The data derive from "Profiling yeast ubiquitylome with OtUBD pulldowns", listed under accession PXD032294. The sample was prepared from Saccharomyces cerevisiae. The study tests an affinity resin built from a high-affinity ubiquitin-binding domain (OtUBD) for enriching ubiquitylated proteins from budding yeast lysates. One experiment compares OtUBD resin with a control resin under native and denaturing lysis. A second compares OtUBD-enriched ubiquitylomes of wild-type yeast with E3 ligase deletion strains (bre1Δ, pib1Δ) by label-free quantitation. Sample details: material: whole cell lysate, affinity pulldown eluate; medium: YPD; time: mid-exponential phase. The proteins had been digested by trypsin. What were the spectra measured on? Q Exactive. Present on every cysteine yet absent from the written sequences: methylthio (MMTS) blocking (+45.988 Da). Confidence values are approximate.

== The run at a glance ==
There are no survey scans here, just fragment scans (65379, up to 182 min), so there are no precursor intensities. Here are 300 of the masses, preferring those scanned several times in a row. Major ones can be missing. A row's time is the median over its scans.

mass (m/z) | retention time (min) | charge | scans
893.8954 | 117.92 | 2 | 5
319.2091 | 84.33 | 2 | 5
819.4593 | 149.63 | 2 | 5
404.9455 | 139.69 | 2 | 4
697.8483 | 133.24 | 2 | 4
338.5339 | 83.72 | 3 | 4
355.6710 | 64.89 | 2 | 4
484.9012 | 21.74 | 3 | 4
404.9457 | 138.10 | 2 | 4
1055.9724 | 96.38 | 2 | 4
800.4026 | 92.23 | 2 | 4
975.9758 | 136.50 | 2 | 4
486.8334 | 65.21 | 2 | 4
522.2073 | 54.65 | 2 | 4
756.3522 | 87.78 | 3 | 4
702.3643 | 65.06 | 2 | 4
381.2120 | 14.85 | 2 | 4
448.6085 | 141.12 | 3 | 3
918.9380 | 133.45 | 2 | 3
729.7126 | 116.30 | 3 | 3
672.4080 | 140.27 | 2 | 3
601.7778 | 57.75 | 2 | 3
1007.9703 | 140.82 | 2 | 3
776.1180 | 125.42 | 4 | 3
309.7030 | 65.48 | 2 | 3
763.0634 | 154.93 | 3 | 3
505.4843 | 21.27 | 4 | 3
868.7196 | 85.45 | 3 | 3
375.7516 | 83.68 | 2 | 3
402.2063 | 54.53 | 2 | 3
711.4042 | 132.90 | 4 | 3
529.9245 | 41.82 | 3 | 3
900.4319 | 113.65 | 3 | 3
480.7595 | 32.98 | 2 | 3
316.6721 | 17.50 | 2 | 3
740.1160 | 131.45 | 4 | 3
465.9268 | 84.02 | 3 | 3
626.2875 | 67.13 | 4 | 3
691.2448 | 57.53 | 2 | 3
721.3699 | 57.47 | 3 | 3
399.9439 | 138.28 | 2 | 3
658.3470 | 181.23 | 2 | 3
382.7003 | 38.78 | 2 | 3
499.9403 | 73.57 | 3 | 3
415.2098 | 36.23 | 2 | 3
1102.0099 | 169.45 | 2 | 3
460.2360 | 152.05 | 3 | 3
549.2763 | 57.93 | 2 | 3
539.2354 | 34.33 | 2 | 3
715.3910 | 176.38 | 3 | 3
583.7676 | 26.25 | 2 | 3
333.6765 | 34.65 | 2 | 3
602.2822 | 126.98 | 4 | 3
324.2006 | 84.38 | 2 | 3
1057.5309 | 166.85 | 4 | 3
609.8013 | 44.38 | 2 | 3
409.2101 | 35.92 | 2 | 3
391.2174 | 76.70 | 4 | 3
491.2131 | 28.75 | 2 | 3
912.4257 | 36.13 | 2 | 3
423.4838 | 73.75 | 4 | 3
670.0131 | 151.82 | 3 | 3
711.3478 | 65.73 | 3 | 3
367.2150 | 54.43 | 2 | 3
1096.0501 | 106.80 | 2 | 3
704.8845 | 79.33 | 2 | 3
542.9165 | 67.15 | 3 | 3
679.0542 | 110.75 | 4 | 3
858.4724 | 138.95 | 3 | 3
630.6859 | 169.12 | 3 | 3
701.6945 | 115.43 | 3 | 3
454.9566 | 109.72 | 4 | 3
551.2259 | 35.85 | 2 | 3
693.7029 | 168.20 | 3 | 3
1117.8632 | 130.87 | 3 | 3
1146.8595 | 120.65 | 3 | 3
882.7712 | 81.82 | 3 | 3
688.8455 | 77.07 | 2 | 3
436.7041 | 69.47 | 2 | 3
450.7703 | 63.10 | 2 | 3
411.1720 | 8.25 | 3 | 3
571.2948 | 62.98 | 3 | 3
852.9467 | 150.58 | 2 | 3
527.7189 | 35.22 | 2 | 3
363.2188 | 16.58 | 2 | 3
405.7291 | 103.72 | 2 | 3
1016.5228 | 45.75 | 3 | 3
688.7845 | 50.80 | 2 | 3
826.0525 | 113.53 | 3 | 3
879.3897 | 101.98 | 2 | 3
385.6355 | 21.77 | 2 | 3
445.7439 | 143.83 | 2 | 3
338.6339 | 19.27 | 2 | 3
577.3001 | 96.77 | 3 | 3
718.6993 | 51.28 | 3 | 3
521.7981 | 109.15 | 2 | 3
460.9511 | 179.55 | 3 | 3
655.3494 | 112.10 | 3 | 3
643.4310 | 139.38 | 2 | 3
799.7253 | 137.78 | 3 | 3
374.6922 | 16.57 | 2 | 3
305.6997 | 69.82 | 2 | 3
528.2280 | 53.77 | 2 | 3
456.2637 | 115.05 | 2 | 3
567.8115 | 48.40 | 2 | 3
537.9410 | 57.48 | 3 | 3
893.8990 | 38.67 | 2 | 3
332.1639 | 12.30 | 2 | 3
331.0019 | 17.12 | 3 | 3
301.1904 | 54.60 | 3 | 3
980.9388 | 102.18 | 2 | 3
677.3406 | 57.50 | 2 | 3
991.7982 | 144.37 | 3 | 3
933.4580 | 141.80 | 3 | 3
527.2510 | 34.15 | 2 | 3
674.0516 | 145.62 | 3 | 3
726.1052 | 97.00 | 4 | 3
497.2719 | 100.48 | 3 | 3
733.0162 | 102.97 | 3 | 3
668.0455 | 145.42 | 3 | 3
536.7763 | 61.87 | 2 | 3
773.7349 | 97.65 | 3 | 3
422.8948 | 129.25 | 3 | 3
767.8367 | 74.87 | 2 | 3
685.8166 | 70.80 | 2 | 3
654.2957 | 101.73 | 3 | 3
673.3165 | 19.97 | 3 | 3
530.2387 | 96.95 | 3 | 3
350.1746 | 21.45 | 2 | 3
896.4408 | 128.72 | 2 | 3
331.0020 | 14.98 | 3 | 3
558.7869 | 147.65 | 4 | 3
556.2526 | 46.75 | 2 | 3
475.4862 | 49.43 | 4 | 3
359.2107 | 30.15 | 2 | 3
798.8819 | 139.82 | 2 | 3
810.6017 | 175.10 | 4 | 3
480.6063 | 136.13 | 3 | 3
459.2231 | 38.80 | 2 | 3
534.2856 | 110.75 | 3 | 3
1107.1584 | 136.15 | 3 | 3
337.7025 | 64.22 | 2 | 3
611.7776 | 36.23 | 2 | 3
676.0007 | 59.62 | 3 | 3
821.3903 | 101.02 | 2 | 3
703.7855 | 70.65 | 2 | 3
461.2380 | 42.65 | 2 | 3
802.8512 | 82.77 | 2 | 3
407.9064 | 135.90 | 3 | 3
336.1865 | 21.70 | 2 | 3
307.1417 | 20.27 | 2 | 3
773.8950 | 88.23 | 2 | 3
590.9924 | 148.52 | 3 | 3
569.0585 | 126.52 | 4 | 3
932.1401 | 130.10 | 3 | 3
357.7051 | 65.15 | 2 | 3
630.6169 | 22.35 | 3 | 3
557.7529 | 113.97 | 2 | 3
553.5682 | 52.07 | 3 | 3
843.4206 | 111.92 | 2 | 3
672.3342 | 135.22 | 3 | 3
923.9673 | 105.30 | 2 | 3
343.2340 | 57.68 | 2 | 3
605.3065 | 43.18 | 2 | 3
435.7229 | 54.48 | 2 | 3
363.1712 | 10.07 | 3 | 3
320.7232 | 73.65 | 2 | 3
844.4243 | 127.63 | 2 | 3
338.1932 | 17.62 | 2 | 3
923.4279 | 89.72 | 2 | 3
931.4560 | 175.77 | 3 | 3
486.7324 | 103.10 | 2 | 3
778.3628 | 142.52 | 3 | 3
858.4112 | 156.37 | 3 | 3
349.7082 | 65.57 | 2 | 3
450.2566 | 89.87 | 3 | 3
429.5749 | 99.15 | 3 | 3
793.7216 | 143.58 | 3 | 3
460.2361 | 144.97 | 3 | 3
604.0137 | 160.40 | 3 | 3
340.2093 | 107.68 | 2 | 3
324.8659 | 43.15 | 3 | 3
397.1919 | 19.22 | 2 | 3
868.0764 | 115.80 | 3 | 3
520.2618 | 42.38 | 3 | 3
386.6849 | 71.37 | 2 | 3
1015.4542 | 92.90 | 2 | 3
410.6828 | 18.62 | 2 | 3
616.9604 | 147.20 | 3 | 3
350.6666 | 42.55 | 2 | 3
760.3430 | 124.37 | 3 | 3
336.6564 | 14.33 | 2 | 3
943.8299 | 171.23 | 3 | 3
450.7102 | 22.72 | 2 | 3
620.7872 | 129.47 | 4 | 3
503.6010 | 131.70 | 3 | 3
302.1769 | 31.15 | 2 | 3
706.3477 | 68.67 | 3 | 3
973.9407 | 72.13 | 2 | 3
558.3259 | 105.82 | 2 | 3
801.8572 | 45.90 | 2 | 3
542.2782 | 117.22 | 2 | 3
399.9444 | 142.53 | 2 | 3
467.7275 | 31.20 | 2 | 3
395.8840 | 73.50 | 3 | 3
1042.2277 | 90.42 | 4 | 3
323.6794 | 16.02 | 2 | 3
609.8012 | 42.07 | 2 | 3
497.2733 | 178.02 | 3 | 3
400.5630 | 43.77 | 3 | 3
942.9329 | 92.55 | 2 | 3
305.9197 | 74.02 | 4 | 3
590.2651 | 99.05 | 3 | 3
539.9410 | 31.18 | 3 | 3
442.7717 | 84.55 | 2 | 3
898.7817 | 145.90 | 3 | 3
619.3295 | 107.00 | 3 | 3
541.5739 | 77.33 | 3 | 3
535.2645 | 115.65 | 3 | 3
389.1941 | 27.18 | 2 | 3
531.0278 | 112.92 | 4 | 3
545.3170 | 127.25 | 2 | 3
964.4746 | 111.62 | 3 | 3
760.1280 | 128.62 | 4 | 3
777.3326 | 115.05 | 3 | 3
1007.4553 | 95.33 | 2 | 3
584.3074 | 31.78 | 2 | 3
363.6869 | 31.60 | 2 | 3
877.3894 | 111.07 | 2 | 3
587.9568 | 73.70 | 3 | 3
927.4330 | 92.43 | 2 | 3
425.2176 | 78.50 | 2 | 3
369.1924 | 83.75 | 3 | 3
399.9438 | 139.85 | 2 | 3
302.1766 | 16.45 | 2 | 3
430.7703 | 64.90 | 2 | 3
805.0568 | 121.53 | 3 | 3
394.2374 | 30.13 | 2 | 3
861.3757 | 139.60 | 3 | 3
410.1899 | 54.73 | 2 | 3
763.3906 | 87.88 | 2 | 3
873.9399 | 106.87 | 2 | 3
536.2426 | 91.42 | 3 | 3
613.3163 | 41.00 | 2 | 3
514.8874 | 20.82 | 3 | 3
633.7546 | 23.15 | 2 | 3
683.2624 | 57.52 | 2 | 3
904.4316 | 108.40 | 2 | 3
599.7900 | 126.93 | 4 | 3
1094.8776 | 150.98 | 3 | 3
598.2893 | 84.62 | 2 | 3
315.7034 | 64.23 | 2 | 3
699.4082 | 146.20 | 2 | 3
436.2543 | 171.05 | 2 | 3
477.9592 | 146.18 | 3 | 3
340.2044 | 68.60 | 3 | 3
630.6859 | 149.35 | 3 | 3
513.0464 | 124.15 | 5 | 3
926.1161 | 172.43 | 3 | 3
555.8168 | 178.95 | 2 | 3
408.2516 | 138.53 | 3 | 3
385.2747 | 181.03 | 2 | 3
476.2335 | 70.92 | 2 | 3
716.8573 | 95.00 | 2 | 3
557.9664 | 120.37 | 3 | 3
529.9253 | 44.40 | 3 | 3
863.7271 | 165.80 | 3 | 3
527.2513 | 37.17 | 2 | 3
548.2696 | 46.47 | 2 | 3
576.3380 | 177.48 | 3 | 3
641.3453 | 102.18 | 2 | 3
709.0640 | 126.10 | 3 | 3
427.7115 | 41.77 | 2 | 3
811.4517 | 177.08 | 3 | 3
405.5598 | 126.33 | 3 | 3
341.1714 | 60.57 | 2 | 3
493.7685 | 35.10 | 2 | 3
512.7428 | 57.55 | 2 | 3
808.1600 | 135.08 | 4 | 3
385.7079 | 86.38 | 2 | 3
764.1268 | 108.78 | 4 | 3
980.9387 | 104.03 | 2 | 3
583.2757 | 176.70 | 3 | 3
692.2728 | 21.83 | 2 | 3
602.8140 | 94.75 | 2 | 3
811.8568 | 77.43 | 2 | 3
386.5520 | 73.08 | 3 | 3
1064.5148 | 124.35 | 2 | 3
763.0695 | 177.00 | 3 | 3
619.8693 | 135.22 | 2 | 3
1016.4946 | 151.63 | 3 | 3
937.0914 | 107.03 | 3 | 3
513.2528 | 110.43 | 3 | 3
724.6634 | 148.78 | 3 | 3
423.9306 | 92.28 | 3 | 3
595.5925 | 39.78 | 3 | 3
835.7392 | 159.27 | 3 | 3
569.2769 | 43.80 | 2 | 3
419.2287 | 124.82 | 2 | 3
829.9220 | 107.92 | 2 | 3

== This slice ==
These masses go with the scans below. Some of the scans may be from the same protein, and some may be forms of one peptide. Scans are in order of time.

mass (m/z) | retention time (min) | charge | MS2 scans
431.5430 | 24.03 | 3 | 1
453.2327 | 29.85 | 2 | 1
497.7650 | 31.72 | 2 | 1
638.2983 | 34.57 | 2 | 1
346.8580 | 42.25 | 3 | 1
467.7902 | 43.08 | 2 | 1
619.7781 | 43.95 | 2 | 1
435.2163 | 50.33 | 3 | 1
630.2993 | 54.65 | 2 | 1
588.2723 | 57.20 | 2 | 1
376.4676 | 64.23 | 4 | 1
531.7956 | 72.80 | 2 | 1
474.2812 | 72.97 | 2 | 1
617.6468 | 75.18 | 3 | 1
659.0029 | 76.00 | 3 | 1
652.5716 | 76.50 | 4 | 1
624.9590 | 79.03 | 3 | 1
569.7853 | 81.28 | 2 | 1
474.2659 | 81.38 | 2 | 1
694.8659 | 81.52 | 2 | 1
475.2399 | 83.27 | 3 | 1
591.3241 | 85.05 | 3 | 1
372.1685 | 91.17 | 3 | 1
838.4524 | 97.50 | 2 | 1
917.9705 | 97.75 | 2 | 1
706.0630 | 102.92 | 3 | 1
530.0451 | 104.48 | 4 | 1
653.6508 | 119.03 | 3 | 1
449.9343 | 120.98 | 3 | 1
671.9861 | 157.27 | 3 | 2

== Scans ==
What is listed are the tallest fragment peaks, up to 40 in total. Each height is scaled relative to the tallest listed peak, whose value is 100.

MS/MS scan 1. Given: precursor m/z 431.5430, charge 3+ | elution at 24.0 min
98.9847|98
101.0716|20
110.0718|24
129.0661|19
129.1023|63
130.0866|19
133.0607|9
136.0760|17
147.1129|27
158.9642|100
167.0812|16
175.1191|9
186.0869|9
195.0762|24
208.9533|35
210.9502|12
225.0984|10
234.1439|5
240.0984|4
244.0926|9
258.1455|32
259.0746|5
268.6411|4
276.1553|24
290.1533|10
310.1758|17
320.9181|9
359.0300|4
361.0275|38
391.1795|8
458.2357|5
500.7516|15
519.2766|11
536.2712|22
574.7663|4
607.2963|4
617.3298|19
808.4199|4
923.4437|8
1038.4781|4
Marked peaks: y1 +K (147.1129), y2 +E (276.1553), y3 +D (391.1795), y4 +K (519.2766), y1-H2O (129.1023), y1-NH3 (130.0866), y2-H2O (258.1455), y8-NH3++ (500.7516), b2-NH3 (259.0746), a1 (101.0716)
Assignment: QM[Oxidation]QQELKDEK
Estimated confidence: 0.90
From: Eisosome protein 1 (EIS1, Q05050)

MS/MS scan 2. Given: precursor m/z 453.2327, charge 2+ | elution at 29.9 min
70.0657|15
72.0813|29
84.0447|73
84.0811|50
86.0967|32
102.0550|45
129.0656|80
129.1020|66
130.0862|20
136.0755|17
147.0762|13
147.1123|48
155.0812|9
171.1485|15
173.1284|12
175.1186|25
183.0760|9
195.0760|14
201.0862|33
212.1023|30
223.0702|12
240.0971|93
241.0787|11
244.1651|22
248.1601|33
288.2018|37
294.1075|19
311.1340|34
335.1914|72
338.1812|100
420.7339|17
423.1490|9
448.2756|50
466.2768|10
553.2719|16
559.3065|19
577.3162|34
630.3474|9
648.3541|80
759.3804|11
Marked peaks: y1 +K (147.1123), y2 +T (248.1601), y3 +S (335.1914), y4 +L (448.2756), y5 +E (577.3162), y6 +A (648.3541), y1-H2O (129.1020), y1-NH3 (130.0862), y5-H2O (559.3065), y6-H2O (630.3474), y7-NH3 (759.3804), b2-H2O (240.0971), b2-NH3 (241.0787), b3-H2O (311.1340), a1 (102.0550), AE-H2O internal (183.0760), AE internal (201.0862), imm(E-H2O) (84.0447), imm(K-NH3) (84.0811), imm(L/I) (86.0967)
Assignment: EQAELSTK
Estimated confidence: 0.99
From: Eisosome protein 1 (EIS1, Q05050)

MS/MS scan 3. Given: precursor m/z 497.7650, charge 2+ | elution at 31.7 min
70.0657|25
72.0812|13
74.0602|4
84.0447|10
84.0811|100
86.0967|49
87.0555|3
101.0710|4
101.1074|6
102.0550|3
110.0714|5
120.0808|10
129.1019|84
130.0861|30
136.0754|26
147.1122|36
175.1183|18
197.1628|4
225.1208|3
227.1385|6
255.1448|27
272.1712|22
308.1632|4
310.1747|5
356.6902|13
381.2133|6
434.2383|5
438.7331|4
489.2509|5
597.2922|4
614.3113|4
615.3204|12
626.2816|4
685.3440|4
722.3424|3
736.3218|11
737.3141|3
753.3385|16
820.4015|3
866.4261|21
Marked peaks: y1 +K (147.1122), y2 +Y (310.1747), y3 +A (381.2133), y6 +QED (753.3385), y7 +L (866.4261), b5 (614.3113), b6 +A (685.3440), y1-H2O (129.1019), y1-NH3 (130.0861), a1 (101.1074), precursor-NH3++ (489.2509), imm(E-H2O) (84.0447), imm(K-NH3) (84.0811), imm(L/I) (86.0967), imm(Q) (101.0710), imm(E) (102.0550), imm(Y) (136.0754)
Assignment: KLQEDAYK
Estimated confidence: 0.99
From: UBX domain-containing protein 2 (UBX2, Q04228)

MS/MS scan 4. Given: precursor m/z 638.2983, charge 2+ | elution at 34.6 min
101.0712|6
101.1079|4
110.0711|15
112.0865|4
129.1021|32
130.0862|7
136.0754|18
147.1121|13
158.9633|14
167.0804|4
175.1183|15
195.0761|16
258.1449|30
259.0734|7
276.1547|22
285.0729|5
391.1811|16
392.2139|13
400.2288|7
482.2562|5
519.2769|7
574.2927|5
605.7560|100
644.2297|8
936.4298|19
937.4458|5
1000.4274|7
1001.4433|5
Compared with scan 1, this peptide measures about 17.03 Da lighter. Shared peaks include scan 1's y1, y2, y3 and y4.
Marked peaks: y1 +K (147.1121), y2 +E (276.1547), y3 +D (391.1811), y4 +K (519.2769), b2 +[Gln->pyro-Glu]-QM[Oxidation] (259.0734), b5 +QQE (644.2297), b8 +LKD (1000.4274), y1-H2O (129.1021), y1-NH3 (130.0862), y2-H2O (258.1449), b2-CH4SO (195.0761), imm(Q) (101.0712), imm(K) (101.1079)
Assignment: [Gln->pyro-Glu]-QM[Oxidation]QQELKDEK
Estimated confidence: 0.99
From: Eisosome protein 1 (EIS1, Q05050)

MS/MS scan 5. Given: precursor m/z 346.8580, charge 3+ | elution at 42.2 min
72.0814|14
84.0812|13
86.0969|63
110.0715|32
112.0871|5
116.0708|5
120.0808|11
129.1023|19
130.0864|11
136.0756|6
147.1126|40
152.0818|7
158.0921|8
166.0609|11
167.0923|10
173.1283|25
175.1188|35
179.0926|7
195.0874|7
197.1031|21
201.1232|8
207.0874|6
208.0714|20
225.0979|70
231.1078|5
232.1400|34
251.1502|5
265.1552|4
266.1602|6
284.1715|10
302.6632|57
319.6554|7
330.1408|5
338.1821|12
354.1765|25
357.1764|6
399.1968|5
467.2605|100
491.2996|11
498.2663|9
Marked peaks: y1 +K (147.1126), y2 +H (284.1715), y3 +D (399.1968), y4 +V (498.2663), b3 +LQD (357.1764), y1-H2O (129.1023), y1-NH3 (130.0864), y2-H2O (266.1602), imm(V) (72.0814), imm(K-NH3) (84.0812), imm(L/I) (86.0969), imm(H) (110.0715)
Assignment: LQDAIVDHK
Estimated confidence: 0.99
From: Eisosome protein 1 (EIS1, Q05050)

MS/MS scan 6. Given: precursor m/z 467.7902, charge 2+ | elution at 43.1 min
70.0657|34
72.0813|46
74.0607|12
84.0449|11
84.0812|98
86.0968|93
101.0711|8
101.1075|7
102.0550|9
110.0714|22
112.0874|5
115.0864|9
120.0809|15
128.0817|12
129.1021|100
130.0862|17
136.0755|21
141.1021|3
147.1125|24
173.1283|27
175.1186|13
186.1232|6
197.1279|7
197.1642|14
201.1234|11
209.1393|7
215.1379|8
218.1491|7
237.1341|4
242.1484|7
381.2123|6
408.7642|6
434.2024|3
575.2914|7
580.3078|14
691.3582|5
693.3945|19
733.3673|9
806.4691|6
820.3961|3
Marked peaks: y1 +K (147.1125), y2 +A (218.1491), y3 +Y (381.2123), y6 +GAA (580.3078), y7 +I (693.3945), y8 +I (806.4691), y1-H2O (129.1021), y1-NH3 (130.0862), y2-NH3 (201.1234), a1 (101.1075), IGA internal (242.1484), imm(K-NH3) (84.0812), imm(L/I) (86.0968), imm(Y) (136.0755)
Assignment: KIIGAAYAK
Estimated confidence: 0.99
From: Protein phosphatase 2C homolog 7, mitochondrial (PTC7, P38797)

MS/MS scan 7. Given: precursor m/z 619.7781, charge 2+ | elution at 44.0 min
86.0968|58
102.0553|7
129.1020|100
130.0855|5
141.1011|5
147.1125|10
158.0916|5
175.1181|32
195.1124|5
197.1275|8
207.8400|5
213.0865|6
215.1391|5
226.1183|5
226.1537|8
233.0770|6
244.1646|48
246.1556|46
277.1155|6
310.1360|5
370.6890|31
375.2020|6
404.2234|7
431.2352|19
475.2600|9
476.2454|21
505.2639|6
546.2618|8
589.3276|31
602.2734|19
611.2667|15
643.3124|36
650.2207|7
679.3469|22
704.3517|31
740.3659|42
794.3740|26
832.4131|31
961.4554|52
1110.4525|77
Marked peaks: y1 +R (175.1181), y2 +A (246.1556), y4 +TE (476.2454), y5 +I (589.3276), y6 +D (704.3517), y7 +Q (832.4131), y8 +E (961.4554), y9 +C (1110.4525), b5 (650.2207), y1-NH3 (158.0916), precursor-NH3++ (611.2667), IT-H2O internal (197.1275), IT internal (215.1391), imm(L/I) (86.0968), imm(E) (102.0553)
Assignment: KCEQDITEAR
Estimated confidence: 0.99
From: Eisosome protein 1 (EIS1, Q05050)

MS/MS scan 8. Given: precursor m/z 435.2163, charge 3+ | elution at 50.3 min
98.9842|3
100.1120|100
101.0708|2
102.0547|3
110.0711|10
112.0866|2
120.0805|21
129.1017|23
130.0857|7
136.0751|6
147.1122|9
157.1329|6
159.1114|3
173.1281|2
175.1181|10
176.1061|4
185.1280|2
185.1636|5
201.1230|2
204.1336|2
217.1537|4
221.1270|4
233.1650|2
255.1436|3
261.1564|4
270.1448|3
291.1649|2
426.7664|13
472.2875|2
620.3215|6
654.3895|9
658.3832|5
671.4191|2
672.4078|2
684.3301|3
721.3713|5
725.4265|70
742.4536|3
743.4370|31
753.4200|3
Marked peaks: y1 +K (147.1122), y2 +N (261.1564), y1-H2O (129.1017), y1-NH3 (130.0857), b4-H2O (472.2875), imm(E) (102.0547), imm(F) (120.0805), imm(Y) (136.0751)
Assignment: KLFTNM[Oxidation]EYNK
Estimated confidence: 0.60
Lower-ranked matches: something unlisted - 0.40
From: Eisosome protein 1 (EIS1, Q05050), if the peptide is right

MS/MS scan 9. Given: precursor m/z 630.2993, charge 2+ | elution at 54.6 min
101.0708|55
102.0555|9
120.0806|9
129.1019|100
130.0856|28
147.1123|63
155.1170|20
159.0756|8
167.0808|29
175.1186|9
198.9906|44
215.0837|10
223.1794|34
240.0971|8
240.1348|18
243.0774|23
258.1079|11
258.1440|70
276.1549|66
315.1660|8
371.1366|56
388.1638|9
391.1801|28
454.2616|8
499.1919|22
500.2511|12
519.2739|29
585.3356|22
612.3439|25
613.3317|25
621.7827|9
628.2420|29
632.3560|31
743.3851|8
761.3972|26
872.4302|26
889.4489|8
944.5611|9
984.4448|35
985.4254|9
Relative to scan 4, this peptide measures about 16.00 Da lighter. The peaks in common include scan 4's y1, y2, y3 and y4. Moved by the same mass: that scan's b2 to 243.0774, b5 to 628.2420, b8 to 984.4448.
Marked peaks: y1 +K (147.1123), y2 +E (276.1549), y3 +D (391.1801), y4 +K (519.2739), y5 +L (632.3560), y6 +E (761.3972), y7 +Q (889.4489), b2 +[Gln->pyro-Glu]-QM (243.0774), b3 +Q (371.1366), b4 +Q (499.1919), b5 +E (628.2420), b8 +LKD (984.4448), y1-H2O (129.1019), y1-NH3 (130.0856), y2-H2O (258.1440), y6-H2O (743.3851), y7-NH3 (872.4302), y8-H2O++ (500.2511), a2 (215.0837), precursor-NH3++ (621.7827), QE-H2O internal (240.0971), QE internal (258.1079), MQQ internal (388.1638), imm(Q) (101.0708), imm(E) (102.0555)
Assignment: [Gln->pyro-Glu]-QMQQELKDEK
Estimated confidence: 0.99
From: Eisosome protein 1 (EIS1, Q05050)

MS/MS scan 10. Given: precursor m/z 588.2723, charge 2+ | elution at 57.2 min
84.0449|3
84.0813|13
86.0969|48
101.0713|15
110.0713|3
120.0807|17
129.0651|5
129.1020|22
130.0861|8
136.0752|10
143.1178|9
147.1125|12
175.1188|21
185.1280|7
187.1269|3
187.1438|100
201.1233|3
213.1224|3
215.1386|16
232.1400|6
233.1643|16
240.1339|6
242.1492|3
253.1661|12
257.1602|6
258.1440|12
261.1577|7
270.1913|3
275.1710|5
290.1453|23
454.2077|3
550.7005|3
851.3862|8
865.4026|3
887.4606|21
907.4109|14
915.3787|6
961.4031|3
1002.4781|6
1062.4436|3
Marked peaks: y1 +K (147.1125), y8 (1062.4436), b2 +LF (261.1577), b7 (915.3787), y1-H2O (129.1020), y1-NH3 (130.0861), y7-CH4SO (851.3862), a2 (233.1643), imm(E-H2O) (84.0449), imm(K-NH3) (84.0813), imm(L/I) (86.0969), imm(F) (120.0807), imm(Y) (136.0752)
Assignment: LFTNM[Oxidation]EYNK
Estimated confidence: 0.98
From: Eisosome protein 1 (EIS1, Q05050)

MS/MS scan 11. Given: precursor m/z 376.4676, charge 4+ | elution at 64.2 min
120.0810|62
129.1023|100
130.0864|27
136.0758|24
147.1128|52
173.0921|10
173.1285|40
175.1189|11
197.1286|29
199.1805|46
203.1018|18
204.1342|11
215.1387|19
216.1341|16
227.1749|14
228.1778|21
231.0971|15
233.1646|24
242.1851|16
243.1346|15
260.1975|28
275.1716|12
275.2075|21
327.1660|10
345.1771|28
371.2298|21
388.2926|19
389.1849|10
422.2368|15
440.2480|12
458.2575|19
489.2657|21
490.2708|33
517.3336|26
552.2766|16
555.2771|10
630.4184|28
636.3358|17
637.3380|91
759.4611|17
Marked peaks: y1 +K (147.1128), y2 +K (275.2075), y3 +L (388.2926), y4 +E (517.3336), y5 +I (630.4184), y6 +E (759.4611), b2 +KS (216.1341), b3 +E (345.1771), b3++ (173.0921), b4 +L (458.2575), y1-H2O (129.1023), y1-NH3 (130.0864), y6-H2O++ (371.2298), b3-H2O (327.1660), b4-H2O (440.2480), b5-NH3 (555.2771)
Assignment: KSELNATEIELKK
Estimated confidence: 0.99
From: Eisosome protein 1 (EIS1, Q05050)

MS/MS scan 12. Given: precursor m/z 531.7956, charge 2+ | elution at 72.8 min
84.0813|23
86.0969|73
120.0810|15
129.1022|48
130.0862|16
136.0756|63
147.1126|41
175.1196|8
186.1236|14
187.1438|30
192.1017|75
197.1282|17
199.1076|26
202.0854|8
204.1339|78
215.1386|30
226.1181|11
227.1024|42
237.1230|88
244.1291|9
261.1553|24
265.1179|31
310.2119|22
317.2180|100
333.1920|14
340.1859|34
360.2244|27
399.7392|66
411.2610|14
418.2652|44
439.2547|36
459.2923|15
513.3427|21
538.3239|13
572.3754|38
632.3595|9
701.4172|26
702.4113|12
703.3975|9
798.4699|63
Marked peaks: y1 +K (147.1126), y2 +N (261.1553), y3 +V (360.2244), y4 +V (459.2923), y5 +L (572.3754), y6 +E (701.4172), y7 +P (798.4699), y7++ (399.7392), b2 +YT (265.1179), y1-H2O (129.1022), y1-NH3 (130.0862), y2-NH3 (244.1291), a2 (237.1230), TP internal (199.1076), PE internal (227.1024), PEL internal (340.1859), PELV internal (439.2547), PELVV internal (538.3239), imm(K-NH3) (84.0813), imm(L/I) (86.0969), imm(Y) (136.0756)
Assignment: YTPELVVNK
Estimated confidence: 0.99
From: UBX domain-containing protein 2 (UBX2, Q04228)

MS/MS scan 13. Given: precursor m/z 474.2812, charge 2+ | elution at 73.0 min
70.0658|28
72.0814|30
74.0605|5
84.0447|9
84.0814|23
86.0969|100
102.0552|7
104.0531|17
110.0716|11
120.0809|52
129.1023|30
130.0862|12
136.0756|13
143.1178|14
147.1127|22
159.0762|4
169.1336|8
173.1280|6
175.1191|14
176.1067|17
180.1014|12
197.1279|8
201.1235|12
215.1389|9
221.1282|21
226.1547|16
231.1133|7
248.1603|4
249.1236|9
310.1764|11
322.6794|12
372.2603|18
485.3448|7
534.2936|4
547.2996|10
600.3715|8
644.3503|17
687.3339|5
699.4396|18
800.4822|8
Marked peaks: y1 +K (147.1127), y3 +PK (372.2603), y4 +L (485.3448), y5 +D (600.3715), y6 +V (699.4396), y7 +T (800.4822), b2 +FT (249.1236), y1-H2O (129.1023), y1-NH3 (130.0862), b2-H2O (231.1133), a2 (221.1282), TV-CO internal (173.1280), TV internal (201.1235), PK internal (226.1547), imm(P) (70.0658), imm(V) (72.0814), imm(T) (74.0605), imm(K-NH3) (84.0814), imm(L/I) (86.0969), imm(F) (120.0809)
Assignment: FTVDLPKK
Estimated confidence: 0.99
From: Eukaryotic peptide chain release factor subunit 1 (SUP45, P12385)

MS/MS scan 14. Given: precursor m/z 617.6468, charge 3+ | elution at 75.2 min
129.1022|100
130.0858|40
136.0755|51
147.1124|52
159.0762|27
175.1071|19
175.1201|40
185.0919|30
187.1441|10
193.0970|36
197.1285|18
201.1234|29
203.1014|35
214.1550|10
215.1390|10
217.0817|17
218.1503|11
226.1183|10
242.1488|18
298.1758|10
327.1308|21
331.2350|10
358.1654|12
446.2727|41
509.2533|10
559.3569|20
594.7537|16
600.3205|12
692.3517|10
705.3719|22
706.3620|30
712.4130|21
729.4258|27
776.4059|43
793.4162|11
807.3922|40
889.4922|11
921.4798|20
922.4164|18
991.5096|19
Marked peaks: y1 +R (175.1201), y4 +GTL (446.2727), y5 +I (559.3569), y7 +SM[Oxidation] (793.4162), y8 +Q (921.4798), b2 +TT (203.1014), y7-CH4SO (729.4258), y7-NH3 (776.4059), b2-H2O (185.0919), b3-H2O (298.1758), a2 (175.1071)
Assignment: TTLQPNSTSQSM[Oxidation]IGTLR
Estimated confidence: 0.90
From: Manganese transporter SMF2 (SMF2, P38778)

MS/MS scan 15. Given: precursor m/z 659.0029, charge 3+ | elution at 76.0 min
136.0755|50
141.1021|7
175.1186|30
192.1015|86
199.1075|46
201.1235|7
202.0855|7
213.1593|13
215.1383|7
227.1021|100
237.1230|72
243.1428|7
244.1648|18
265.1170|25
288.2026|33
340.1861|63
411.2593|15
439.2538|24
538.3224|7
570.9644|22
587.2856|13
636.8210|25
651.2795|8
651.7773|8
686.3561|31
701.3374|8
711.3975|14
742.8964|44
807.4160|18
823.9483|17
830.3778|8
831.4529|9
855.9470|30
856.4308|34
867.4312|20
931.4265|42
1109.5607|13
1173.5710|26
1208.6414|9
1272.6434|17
Relative to scan 12, the neutral mass is about 912.41 Da heavier. Shared peaks include scan 12's b2. Shifted by that mass, divided by the ion's charge: scan 12's y2 to 1173.5710 (y9 here), y3 to 1272.6434 (y10 here), y7++ to 855.9470 (y14++ here).
Marked peaks: y1 +R (175.1186), y2 +L (288.2026), y5 +M[Oxidation]HE (701.3374), y6 +E (830.3778), y7 +T (931.4265), y9 +NK (1173.5710), y9++ (587.2856), y10 +V (1272.6434), y10++ (636.8210), y11++ +V (686.3561), y12++ +L (742.8964), y13++ +E (807.4160), y14++ +P (855.9470), y14+++ (570.9644), b2 +YT (265.1170), y7-CH4SO (867.4312), y9-CH4SO (1109.5607), y10-CH4SO (1208.6414), y14-CH4SO++ (823.9483), a2 (237.1230), TP internal (199.1075), LV internal (213.1593), PE internal (227.1021), NK internal (243.1428), PEL internal (340.1861), PELV internal (439.2538), PELVV internal (538.3224), imm(Y) (136.0755)
Assignment: YTPELVVNKTEM[Oxidation]HELR
Estimated confidence: 0.99
From: UBX domain-containing protein 2 (UBX2, Q04228)

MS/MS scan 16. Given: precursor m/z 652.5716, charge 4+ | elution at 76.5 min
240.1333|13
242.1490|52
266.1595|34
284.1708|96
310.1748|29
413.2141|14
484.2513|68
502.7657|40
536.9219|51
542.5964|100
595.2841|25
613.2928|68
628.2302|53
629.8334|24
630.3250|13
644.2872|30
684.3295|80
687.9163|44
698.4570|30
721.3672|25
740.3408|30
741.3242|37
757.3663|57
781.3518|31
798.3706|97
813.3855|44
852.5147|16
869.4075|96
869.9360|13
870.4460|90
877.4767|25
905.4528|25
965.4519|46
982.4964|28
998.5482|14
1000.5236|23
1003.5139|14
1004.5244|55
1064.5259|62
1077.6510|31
Marked peaks: y2 +HK (284.1708), y3 +E (413.2141), y4 +A (484.2513), y5 +E (613.2928), y6 +A (684.3295), y7 +N (798.3706), y8 +A (869.4075), y9 +L (982.4964), b5 (644.2872), b6 +L (757.3663), b7 +L (870.4460), b8 +K (998.5482), b10++ +PY (629.8334), b13++ +HDD (813.3855), b13+++ (542.5964), b14++ +L (869.9360), b15++ +A (905.4528), y2-H2O (266.1595), y5-H2O (595.2841), y7-NH3 (781.3518), b2-H2O (240.1333), b6-NH3 (740.3408), PYHDD internal (628.2302)
Assignment: KEQEELLKPYHDDLANAEAEHK
Estimated confidence: 0.99
From: Eisosome protein 1 (EIS1, Q05050)

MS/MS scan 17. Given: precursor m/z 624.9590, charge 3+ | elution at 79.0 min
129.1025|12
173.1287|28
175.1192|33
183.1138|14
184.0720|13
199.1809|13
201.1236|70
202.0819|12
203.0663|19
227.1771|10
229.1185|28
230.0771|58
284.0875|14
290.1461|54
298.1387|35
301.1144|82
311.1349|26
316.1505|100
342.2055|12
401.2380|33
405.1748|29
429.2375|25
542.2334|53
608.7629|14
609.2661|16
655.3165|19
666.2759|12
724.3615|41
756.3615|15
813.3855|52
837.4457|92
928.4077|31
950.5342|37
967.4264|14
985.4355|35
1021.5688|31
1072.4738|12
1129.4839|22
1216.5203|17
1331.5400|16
Marked peaks: y1 +R (175.1192), y2 +D (290.1461), y3 +D (405.1748), y4 +H (542.2334), y5 +I (655.3165), y6 +T (756.3615), y7 +G (813.3855), y8 +N[Deamidated] (928.4077), y9 +G (985.4355), y10 +S (1072.4738), y11 +G (1129.4839), y12 +S (1216.5203), y12++ (608.7629), y13 +D (1331.5400), y13++ (666.2759), b2 +IS (201.1236), b3 +D (316.1505), b4 +I (429.2375), y9-H2O (967.4264), b2-H2O (183.1138), b3-H2O (298.1387), a2 (173.1287), a4 (401.2380), GSG-H2O internal (184.0720), IL-CO internal (199.1809), GSG internal (202.0819), SD internal (203.0663), IL internal (227.1771), DI internal (229.1185), GN[Deamidated]G internal (230.0771), DIL internal (342.2055), y12++ 13C (609.2661)
Assignment: ISDILDSGSGN[Deamidated]GTIHDDR
Estimated confidence: 0.99
From: Zinc-regulated GTPase metalloprotein activator 1 (ZNG1, P53729)

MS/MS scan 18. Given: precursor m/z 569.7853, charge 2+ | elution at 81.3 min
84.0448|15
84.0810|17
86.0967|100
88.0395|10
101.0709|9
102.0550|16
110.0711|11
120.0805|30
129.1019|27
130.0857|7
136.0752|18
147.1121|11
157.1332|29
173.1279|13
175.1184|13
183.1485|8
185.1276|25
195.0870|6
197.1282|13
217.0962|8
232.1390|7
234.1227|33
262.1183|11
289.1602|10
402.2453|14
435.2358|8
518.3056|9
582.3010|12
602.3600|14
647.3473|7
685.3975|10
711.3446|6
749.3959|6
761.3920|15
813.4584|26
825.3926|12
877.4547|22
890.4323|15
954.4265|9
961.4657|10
Marked peaks: y1 +R (175.1184), y2 +G (232.1390), y3 +G (289.1602), y4 +L (402.2453), y6 +TV (602.3600), y7 +M[Oxidation] (749.3959), y9 +GA (877.4547), b2 +NF (262.1183), y7-CH4SO (685.3975), y9-CH4SO (813.4584), a2 (234.1227), imm(L/I) (86.0967), imm(F) (120.0805)
Assignment: NFGAM[Oxidation]TVLGGR
Estimated confidence: 0.99
From: Zinc-regulated GTPase metalloprotein activator 1 (ZNG1, P53729)

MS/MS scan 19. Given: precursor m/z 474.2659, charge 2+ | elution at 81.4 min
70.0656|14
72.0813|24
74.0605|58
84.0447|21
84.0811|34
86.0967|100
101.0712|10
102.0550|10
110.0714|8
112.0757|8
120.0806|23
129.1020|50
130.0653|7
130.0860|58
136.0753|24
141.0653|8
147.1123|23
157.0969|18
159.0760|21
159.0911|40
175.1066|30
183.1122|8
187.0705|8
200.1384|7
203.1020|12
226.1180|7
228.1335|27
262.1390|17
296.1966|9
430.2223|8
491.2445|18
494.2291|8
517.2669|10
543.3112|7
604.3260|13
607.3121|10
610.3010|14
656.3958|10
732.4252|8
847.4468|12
Marked peaks: y1 +K (147.1123), y4 +EAM[Oxidation] (494.2291), y5 +L (607.3121), b2 +LN (228.1335), y1-H2O (129.1020), y1-NH3 (130.0860), y5-CH4SO (543.3112), y6-CH4SO (656.3958), a2 (200.1384), imm(E-H2O) (84.0447), imm(K-NH3) (84.0811), imm(L/I) (86.0967), imm(E) (102.0550)
Assignment: LNLLEAM[Oxidation]K
Estimated confidence: 0.99
From: Eisosome protein 1 (EIS1, Q05050)

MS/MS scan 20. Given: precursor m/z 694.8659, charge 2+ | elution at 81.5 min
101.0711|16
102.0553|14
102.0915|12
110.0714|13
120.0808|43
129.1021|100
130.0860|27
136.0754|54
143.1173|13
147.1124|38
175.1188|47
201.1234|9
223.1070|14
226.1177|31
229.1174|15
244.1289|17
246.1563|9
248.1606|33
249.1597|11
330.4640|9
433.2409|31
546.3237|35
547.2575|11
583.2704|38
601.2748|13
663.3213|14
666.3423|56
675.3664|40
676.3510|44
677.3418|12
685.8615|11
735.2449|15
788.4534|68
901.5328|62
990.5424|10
Marked peaks: y1 +K (147.1124), y2 +T (248.1606), y4 +GQ (433.2409), y5 +L (546.3237), y6 +E (675.3664), y7 +L (788.4534), y8 +L (901.5328), b5 (601.2748), y1-H2O (129.1021), y1-NH3 (130.0860), b5-H2O (583.2704), a1 (102.0553), precursor-H2O++ (685.8615), DK internal (244.1289), imm(Q) (101.0711)
Assignment: EDDKLLELGQTK
Estimated confidence: 0.99
From: Eisosome protein 1 (EIS1, Q05050)

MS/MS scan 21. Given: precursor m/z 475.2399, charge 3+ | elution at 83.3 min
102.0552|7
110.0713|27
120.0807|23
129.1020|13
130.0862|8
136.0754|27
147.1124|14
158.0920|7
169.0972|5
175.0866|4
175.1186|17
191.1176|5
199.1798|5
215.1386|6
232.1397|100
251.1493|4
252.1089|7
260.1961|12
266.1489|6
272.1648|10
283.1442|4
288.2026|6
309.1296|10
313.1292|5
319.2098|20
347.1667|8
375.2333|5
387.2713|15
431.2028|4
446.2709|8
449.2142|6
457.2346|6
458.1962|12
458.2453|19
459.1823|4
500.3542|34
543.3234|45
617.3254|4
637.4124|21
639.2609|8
Marked peaks: y1 +R (175.1186), y3 +LS (375.2333), y4 +A (446.2709), y5 +P (543.3234), y5++ (272.1648), b2 +NH (252.1089), b3 +G (309.1296), b5 +W[Oxidation]Q (639.2609), y1-NH3 (158.0920), imm(E) (102.0552), imm(H) (110.0713)
Assignment: NHGW[Oxidation]QLEPALSR
Estimated confidence: 0.70
Lower-ranked matches: something unlisted - 0.30
From: UBX domain-containing protein 2 (UBX2, Q04228), if the peptide is right

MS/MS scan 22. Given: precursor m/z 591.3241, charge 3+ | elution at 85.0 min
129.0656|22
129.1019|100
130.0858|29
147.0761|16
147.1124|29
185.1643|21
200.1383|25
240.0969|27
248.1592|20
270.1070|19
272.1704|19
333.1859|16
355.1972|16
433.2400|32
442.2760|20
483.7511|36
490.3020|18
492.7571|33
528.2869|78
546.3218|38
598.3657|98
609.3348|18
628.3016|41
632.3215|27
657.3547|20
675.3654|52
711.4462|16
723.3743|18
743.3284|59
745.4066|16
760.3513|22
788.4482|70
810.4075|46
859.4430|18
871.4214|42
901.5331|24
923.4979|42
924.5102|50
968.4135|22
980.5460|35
Compared with scan 20, this peptide measures about 383.23 Da heavier. The peaks in common include that scan's y1, y2, y4, y5, y6, y7 and y8.
Marked peaks: y1 +K (147.1124), y2 +T (248.1592), y4 +GQ (433.2400), y5 +L (546.3218), y6 +E (675.3654), y7 +L (788.4482), y8 +L (901.5331), b5 (628.3016), b6 +D (743.3284), b7 +K (871.4214), b8++ +L (492.7571), y1-H2O (129.1019), y1-NH3 (130.0858), y6-H2O (657.3547), b8-H2O++ (483.7511), a2 (200.1383)
Assignment: NIREDDKLLELGQTK
Estimated confidence: 0.99
From: Eisosome protein 1 (EIS1, Q05050)

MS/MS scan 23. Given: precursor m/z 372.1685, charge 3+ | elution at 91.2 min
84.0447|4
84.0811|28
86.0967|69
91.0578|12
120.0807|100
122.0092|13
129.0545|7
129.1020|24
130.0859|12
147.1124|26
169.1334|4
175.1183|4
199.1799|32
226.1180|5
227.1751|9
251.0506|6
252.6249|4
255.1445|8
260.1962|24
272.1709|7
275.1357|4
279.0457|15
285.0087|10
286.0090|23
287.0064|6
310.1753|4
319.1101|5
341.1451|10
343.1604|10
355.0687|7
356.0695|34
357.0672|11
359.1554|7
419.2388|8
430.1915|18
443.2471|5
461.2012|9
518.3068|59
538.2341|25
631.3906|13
Marked peaks: y1 +K (147.1124), y2 +L (260.1962), y4 +CE (538.2341), b3 +DKD (359.1554), b4 +A (430.1915), y1-H2O (129.1020), y1-NH3 (130.0859), b2-H2O (226.1180), b3-H2O (341.1451), CE-CO internal (251.0506), CE internal (279.0457), imm(E-H2O) (84.0447), imm(K-NH3) (84.0811), imm(L/I) (86.0967), imm(F) (120.0807)
Assignment: DKDAFCELK
Estimated confidence: 0.99
From: UBX domain-containing protein 2 (UBX2, Q04228)

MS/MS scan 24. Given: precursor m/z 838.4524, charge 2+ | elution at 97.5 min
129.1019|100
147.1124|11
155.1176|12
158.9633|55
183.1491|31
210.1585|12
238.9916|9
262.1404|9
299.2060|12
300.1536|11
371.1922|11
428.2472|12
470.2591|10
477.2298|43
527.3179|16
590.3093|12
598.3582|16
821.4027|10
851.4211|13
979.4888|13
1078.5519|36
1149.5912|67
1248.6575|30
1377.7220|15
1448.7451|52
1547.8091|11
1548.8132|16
Marked peaks: y1 +K (147.1124), y2 +D (262.1404), y4 +TN (477.2298), y5 +I (590.3093), y7 +NF (851.4211), y8 +Q (979.4888), y9 +V (1078.5519), y10 +A (1149.5912), y11 +V (1248.6575), y12 +E (1377.7220), y13 +A (1448.7451), y14 +V (1547.8091), b3 +KVA (299.2060), b4 +E (428.2472), b5 +V (527.3179), b6 +A (598.3582), b9++ +VQN (470.2591), y1-H2O (129.1019), b2-H2O (210.1585), VAE internal (300.1536), AEVA internal (371.1922), y14 13C (1548.8132)
Assignment: KVAEVAVQNFITNDK
Estimated confidence: 0.99
From: Eukaryotic peptide chain release factor subunit 1 (SUP45, P12385)

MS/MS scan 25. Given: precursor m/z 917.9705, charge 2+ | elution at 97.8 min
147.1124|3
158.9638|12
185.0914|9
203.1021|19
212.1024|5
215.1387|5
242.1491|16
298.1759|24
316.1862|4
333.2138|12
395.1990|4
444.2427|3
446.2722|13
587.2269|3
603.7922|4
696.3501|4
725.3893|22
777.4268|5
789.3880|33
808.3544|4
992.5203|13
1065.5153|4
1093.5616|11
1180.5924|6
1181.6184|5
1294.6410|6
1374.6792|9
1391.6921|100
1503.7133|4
Against scan 14, this peptide measures about 15.99 Da lighter. Recurring here: scan 14's b2 and y4. Shifted by that mass: that scan's y7 to 777.4268.
Marked peaks: y4 (446.2722), y7 +SMI (777.4268), y9 +SQ (992.5203), y10 +T (1093.5616), y11 +S (1180.5924), y12 +N (1294.6410), y13 +P (1391.6921), y13++ (696.3501), b2 +TT (203.1021), b3 +L (316.1862), b4 +Q (444.2427), b2-H2O (185.0914), b3-H2O (298.1759), PN internal (212.1024), TL internal (215.1387), LQ internal (242.1491)
Assignment: TTLQPNSTSQSMIGTLR
Estimated confidence: 0.99
From: Manganese transporter SMF2 (SMF2, P38778)

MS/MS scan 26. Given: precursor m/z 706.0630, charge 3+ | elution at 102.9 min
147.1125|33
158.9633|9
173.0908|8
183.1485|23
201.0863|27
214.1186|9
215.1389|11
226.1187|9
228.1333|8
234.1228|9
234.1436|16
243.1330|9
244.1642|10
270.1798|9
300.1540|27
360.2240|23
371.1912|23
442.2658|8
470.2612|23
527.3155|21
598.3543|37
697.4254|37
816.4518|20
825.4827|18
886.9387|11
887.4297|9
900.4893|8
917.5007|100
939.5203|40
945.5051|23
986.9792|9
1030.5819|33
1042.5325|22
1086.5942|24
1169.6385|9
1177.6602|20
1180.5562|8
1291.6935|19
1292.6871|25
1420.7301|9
Compared with scan 24, the neutral mass is about 440.28 Da heavier. Recurring here: that scan's b5, b6, b9++ and y1. Shifted by that mass: scan 24's y4 to 917.5007 (y8 here), y5 to 1030.5819 (y9 here), y7 to 1291.6935 (y11 here).
Marked peaks: y1 +K (147.1125), y3 +NV (360.2240), y7 (816.4518), y8 +T (917.5007), y9 +I (1030.5819), y10 +F (1177.6602), y11 +N (1291.6935), b5 (527.3155), b6 +A (598.3543), b7 +V (697.4254), b8 +Q (825.4827), b9 +N (939.5203), b9++ (470.2612), b10 +F (1086.5942), y4-NH3 (442.2658), y8-NH3 (900.4893), AE-CO internal (173.0908), AE internal (201.0863), VN internal (214.1186), IT internal (215.1389), VQ internal (228.1333), VAV internal (270.1798), VAE internal (300.1540), AEVA internal (371.1912), y11 13C (1292.6871)
Assignment: KVAEVAVQNFITNDKVNVK
Estimated confidence: 0.99
From: Eukaryotic peptide chain release factor subunit 1 (SUP45, P12385)

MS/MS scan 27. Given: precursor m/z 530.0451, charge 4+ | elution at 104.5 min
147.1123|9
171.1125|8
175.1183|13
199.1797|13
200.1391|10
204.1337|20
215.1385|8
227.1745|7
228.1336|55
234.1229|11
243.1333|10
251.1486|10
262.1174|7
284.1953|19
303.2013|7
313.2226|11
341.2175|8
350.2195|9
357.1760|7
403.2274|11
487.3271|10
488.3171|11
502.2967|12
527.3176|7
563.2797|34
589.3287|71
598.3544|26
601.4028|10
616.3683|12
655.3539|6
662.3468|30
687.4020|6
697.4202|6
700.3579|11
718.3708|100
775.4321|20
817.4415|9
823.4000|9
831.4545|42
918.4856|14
Marked peaks: y1 +K (147.1123), y7 (817.4415), y8 +T (918.4856), b5 (527.3176), b6 +A (598.3544), b7 +V (697.4202)
Assignment: KVAEVAVQNFITN[Deamidated]DKVNVK
Estimated confidence: 0.45
Lower-ranked matches: KVAEVAVQNFITNDKVN[Deamidated]VK - 0.35; something unlisted - 0.20
Positional isomers that this scan does not fully resolve.
From: Eukaryotic peptide chain release factor subunit 1 (SUP45, P12385), if the peptide is right

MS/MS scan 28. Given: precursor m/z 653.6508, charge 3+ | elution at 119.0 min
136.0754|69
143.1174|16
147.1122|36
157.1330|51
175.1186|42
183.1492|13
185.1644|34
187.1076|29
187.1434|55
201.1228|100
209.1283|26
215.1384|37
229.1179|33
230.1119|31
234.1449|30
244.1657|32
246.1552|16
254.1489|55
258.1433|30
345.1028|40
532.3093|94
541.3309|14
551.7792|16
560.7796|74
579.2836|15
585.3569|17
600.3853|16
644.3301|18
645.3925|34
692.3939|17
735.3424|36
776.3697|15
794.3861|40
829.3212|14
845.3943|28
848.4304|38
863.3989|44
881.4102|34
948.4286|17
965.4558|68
Marked peaks: y1 +K (147.1122), y2 +S (234.1449), y5 +GQL (532.3093), y6 +I (645.3925), y9 +GNC (965.4558), b5 (579.2836), b7 +NT (794.3861), b8 +S (881.4102), b16++ (863.3989), y5-NH3++ (258.1433), y9-NH3 (948.4286), b7-H2O (776.3697), a2 (185.1644)
Assignment: LVNHDNTSLGNCIGQLSK
Estimated confidence: 0.90
From: Sorting assembly machinery 50 kDa subunit (SAM50, P53969)

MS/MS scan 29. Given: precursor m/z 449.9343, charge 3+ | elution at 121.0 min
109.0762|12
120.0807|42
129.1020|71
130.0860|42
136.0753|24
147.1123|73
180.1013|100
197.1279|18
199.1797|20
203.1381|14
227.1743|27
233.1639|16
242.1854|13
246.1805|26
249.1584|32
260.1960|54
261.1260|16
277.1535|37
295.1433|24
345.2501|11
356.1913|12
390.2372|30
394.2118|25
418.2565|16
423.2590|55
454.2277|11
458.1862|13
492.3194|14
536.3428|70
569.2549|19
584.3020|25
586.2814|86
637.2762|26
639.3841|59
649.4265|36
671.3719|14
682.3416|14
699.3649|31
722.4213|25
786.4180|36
Marked peaks: y1 +K (147.1123), y2 +L (260.1960), y3 +Y (423.2590), y4 +I (536.3428), y5 +I (649.4265), b2 +KI (242.1854), b5 +DND (586.2814), b6 +L (699.3649), y1-H2O (129.1020), y1-NH3 (130.0860), b4-NH3 (454.2277), b5-NH3 (569.2549), b6-NH3 (682.3416), a6 (671.3719), LI-CO internal (199.1797), LI internal (227.1743), IY-CO internal (249.1584), IY internal (277.1535), IIY internal (390.2372), IDND internal (458.1862), imm(Y) (136.0753)
Assignment: KIDNDLIIYLK
Estimated confidence: 0.99
From: UBX domain-containing protein 2 (UBX2, Q04228)

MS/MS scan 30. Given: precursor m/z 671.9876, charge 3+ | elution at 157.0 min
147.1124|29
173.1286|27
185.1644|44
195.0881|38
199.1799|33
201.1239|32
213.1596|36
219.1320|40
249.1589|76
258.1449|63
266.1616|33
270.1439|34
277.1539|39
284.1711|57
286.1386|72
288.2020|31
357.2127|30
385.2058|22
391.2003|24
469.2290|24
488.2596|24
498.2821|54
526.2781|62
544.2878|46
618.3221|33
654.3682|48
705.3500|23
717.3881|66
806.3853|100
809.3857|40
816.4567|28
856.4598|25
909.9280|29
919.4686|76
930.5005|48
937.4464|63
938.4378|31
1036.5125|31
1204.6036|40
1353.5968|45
Marked peaks: y1 +K (147.1124), y7 (806.3853), y8 +I (919.4686), y11 +GDI (1204.6036), y12 +C (1353.5968), b3 +N[Deamidated]GL (286.1386), b4 +V (385.2058), a3 (258.1449), a4 (357.2127)
Assignment: N[Deamidated]GLVLYCGDIITEDGKEK
Estimated confidence: 0.85
Lower-ranked matches: something unlisted - 0.15
From: Eukaryotic peptide chain release factor subunit 1 (SUP45, P12385)

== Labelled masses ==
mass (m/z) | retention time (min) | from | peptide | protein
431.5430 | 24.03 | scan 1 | QM[Oxidation]QQELKDEK | EIS1
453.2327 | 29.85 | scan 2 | EQAELSTK | EIS1
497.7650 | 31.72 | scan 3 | KLQEDAYK | UBX2
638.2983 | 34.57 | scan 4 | [Gln->pyro-Glu]-QM[Oxidation]QQELKDEK | EIS1
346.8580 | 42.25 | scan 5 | LQDAIVDHK | EIS1
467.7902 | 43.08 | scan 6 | KIIGAAYAK | PTC7
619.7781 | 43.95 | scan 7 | KCEQDITEAR | EIS1
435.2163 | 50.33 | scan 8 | KLFTNM[Oxidation]EYNK (uncertain) | EIS1, if the peptide is right
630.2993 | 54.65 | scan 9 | [Gln->pyro-Glu]-QMQQELKDEK | EIS1
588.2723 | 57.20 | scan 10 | LFTNM[Oxidation]EYNK | EIS1
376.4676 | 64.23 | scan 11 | KSELNATEIELKK | EIS1
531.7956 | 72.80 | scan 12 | YTPELVVNK | UBX2
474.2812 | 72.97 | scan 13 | FTVDLPKK | SUP45
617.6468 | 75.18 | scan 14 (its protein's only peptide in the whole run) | TTLQPNSTSQSM[Oxidation]IGTLR | SMF2 (rests on one peptide)
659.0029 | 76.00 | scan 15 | YTPELVVNKTEM[Oxidation]HELR | UBX2
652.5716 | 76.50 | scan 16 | KEQEELLKPYHDDLANAEAEHK | EIS1
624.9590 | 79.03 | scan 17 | ISDILDSGSGN[Deamidated]GTIHDDR | ZNG1
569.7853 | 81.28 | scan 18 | NFGAM[Oxidation]TVLGGR | ZNG1
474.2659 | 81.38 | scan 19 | LNLLEAM[Oxidation]K | EIS1
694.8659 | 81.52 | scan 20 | EDDKLLELGQTK | EIS1
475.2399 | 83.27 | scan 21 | NHGW[Oxidation]QLEPALSR (uncertain) | UBX2, if the peptide is right
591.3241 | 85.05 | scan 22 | NIREDDKLLELGQTK | EIS1
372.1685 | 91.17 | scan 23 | DKDAFCELK | UBX2
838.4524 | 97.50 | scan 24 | KVAEVAVQNFITNDK | SUP45
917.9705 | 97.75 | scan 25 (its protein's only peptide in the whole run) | TTLQPNSTSQSMIGTLR | SMF2 (rests on one peptide)
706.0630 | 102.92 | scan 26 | KVAEVAVQNFITNDKVNVK | SUP45
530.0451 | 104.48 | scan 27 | KVAEVAVQNFITN[Deamidated]DKVNVK (only a guess) | SUP45, if the peptide is right
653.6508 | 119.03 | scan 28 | LVNHDNTSLGNCIGQLSK | SAM50
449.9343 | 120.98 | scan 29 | KIDNDLIIYLK | UBX2
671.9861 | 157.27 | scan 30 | N[Deamidated]GLVLYCGDIITEDGKEK | SUP45

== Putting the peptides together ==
- Scans 1, 2, 4, 5, 7, 9, 10, 11, 16, 19, 20 and 22: 10 peptides of Eisosome protein 1 (EIS1, Q05050). These scans cover residues 351-359, 503-512, 525-556, 572-580, 597-611, 631-638, 655-667 and 670-677 of its 843 residues. Scan 8 may belong here too.
- Scans 3, 12, 15, 23 and 29: 5 peptides of UBX domain-containing protein 2 (UBX2, Q04228). These scans cover residues 204-212, 273-283, 351-366 and 373-380 of its 584 residues. Scan 21 may belong here too.
- Scans 13, 24, 26 and 30: 4 peptides of Eukaryotic peptide chain release factor subunit 1 (SUP45, P12385). These scans cover residues 88-105, 169-176 and 201-219 of its 437 residues. Scan 27 may belong here too.
- Scans 17 and 18: 2 peptides of Zinc-regulated GTPase metalloprotein activator 1 (ZNG1, P53729). These scans cover residues 296-313 and 346-356 of its 429 residues.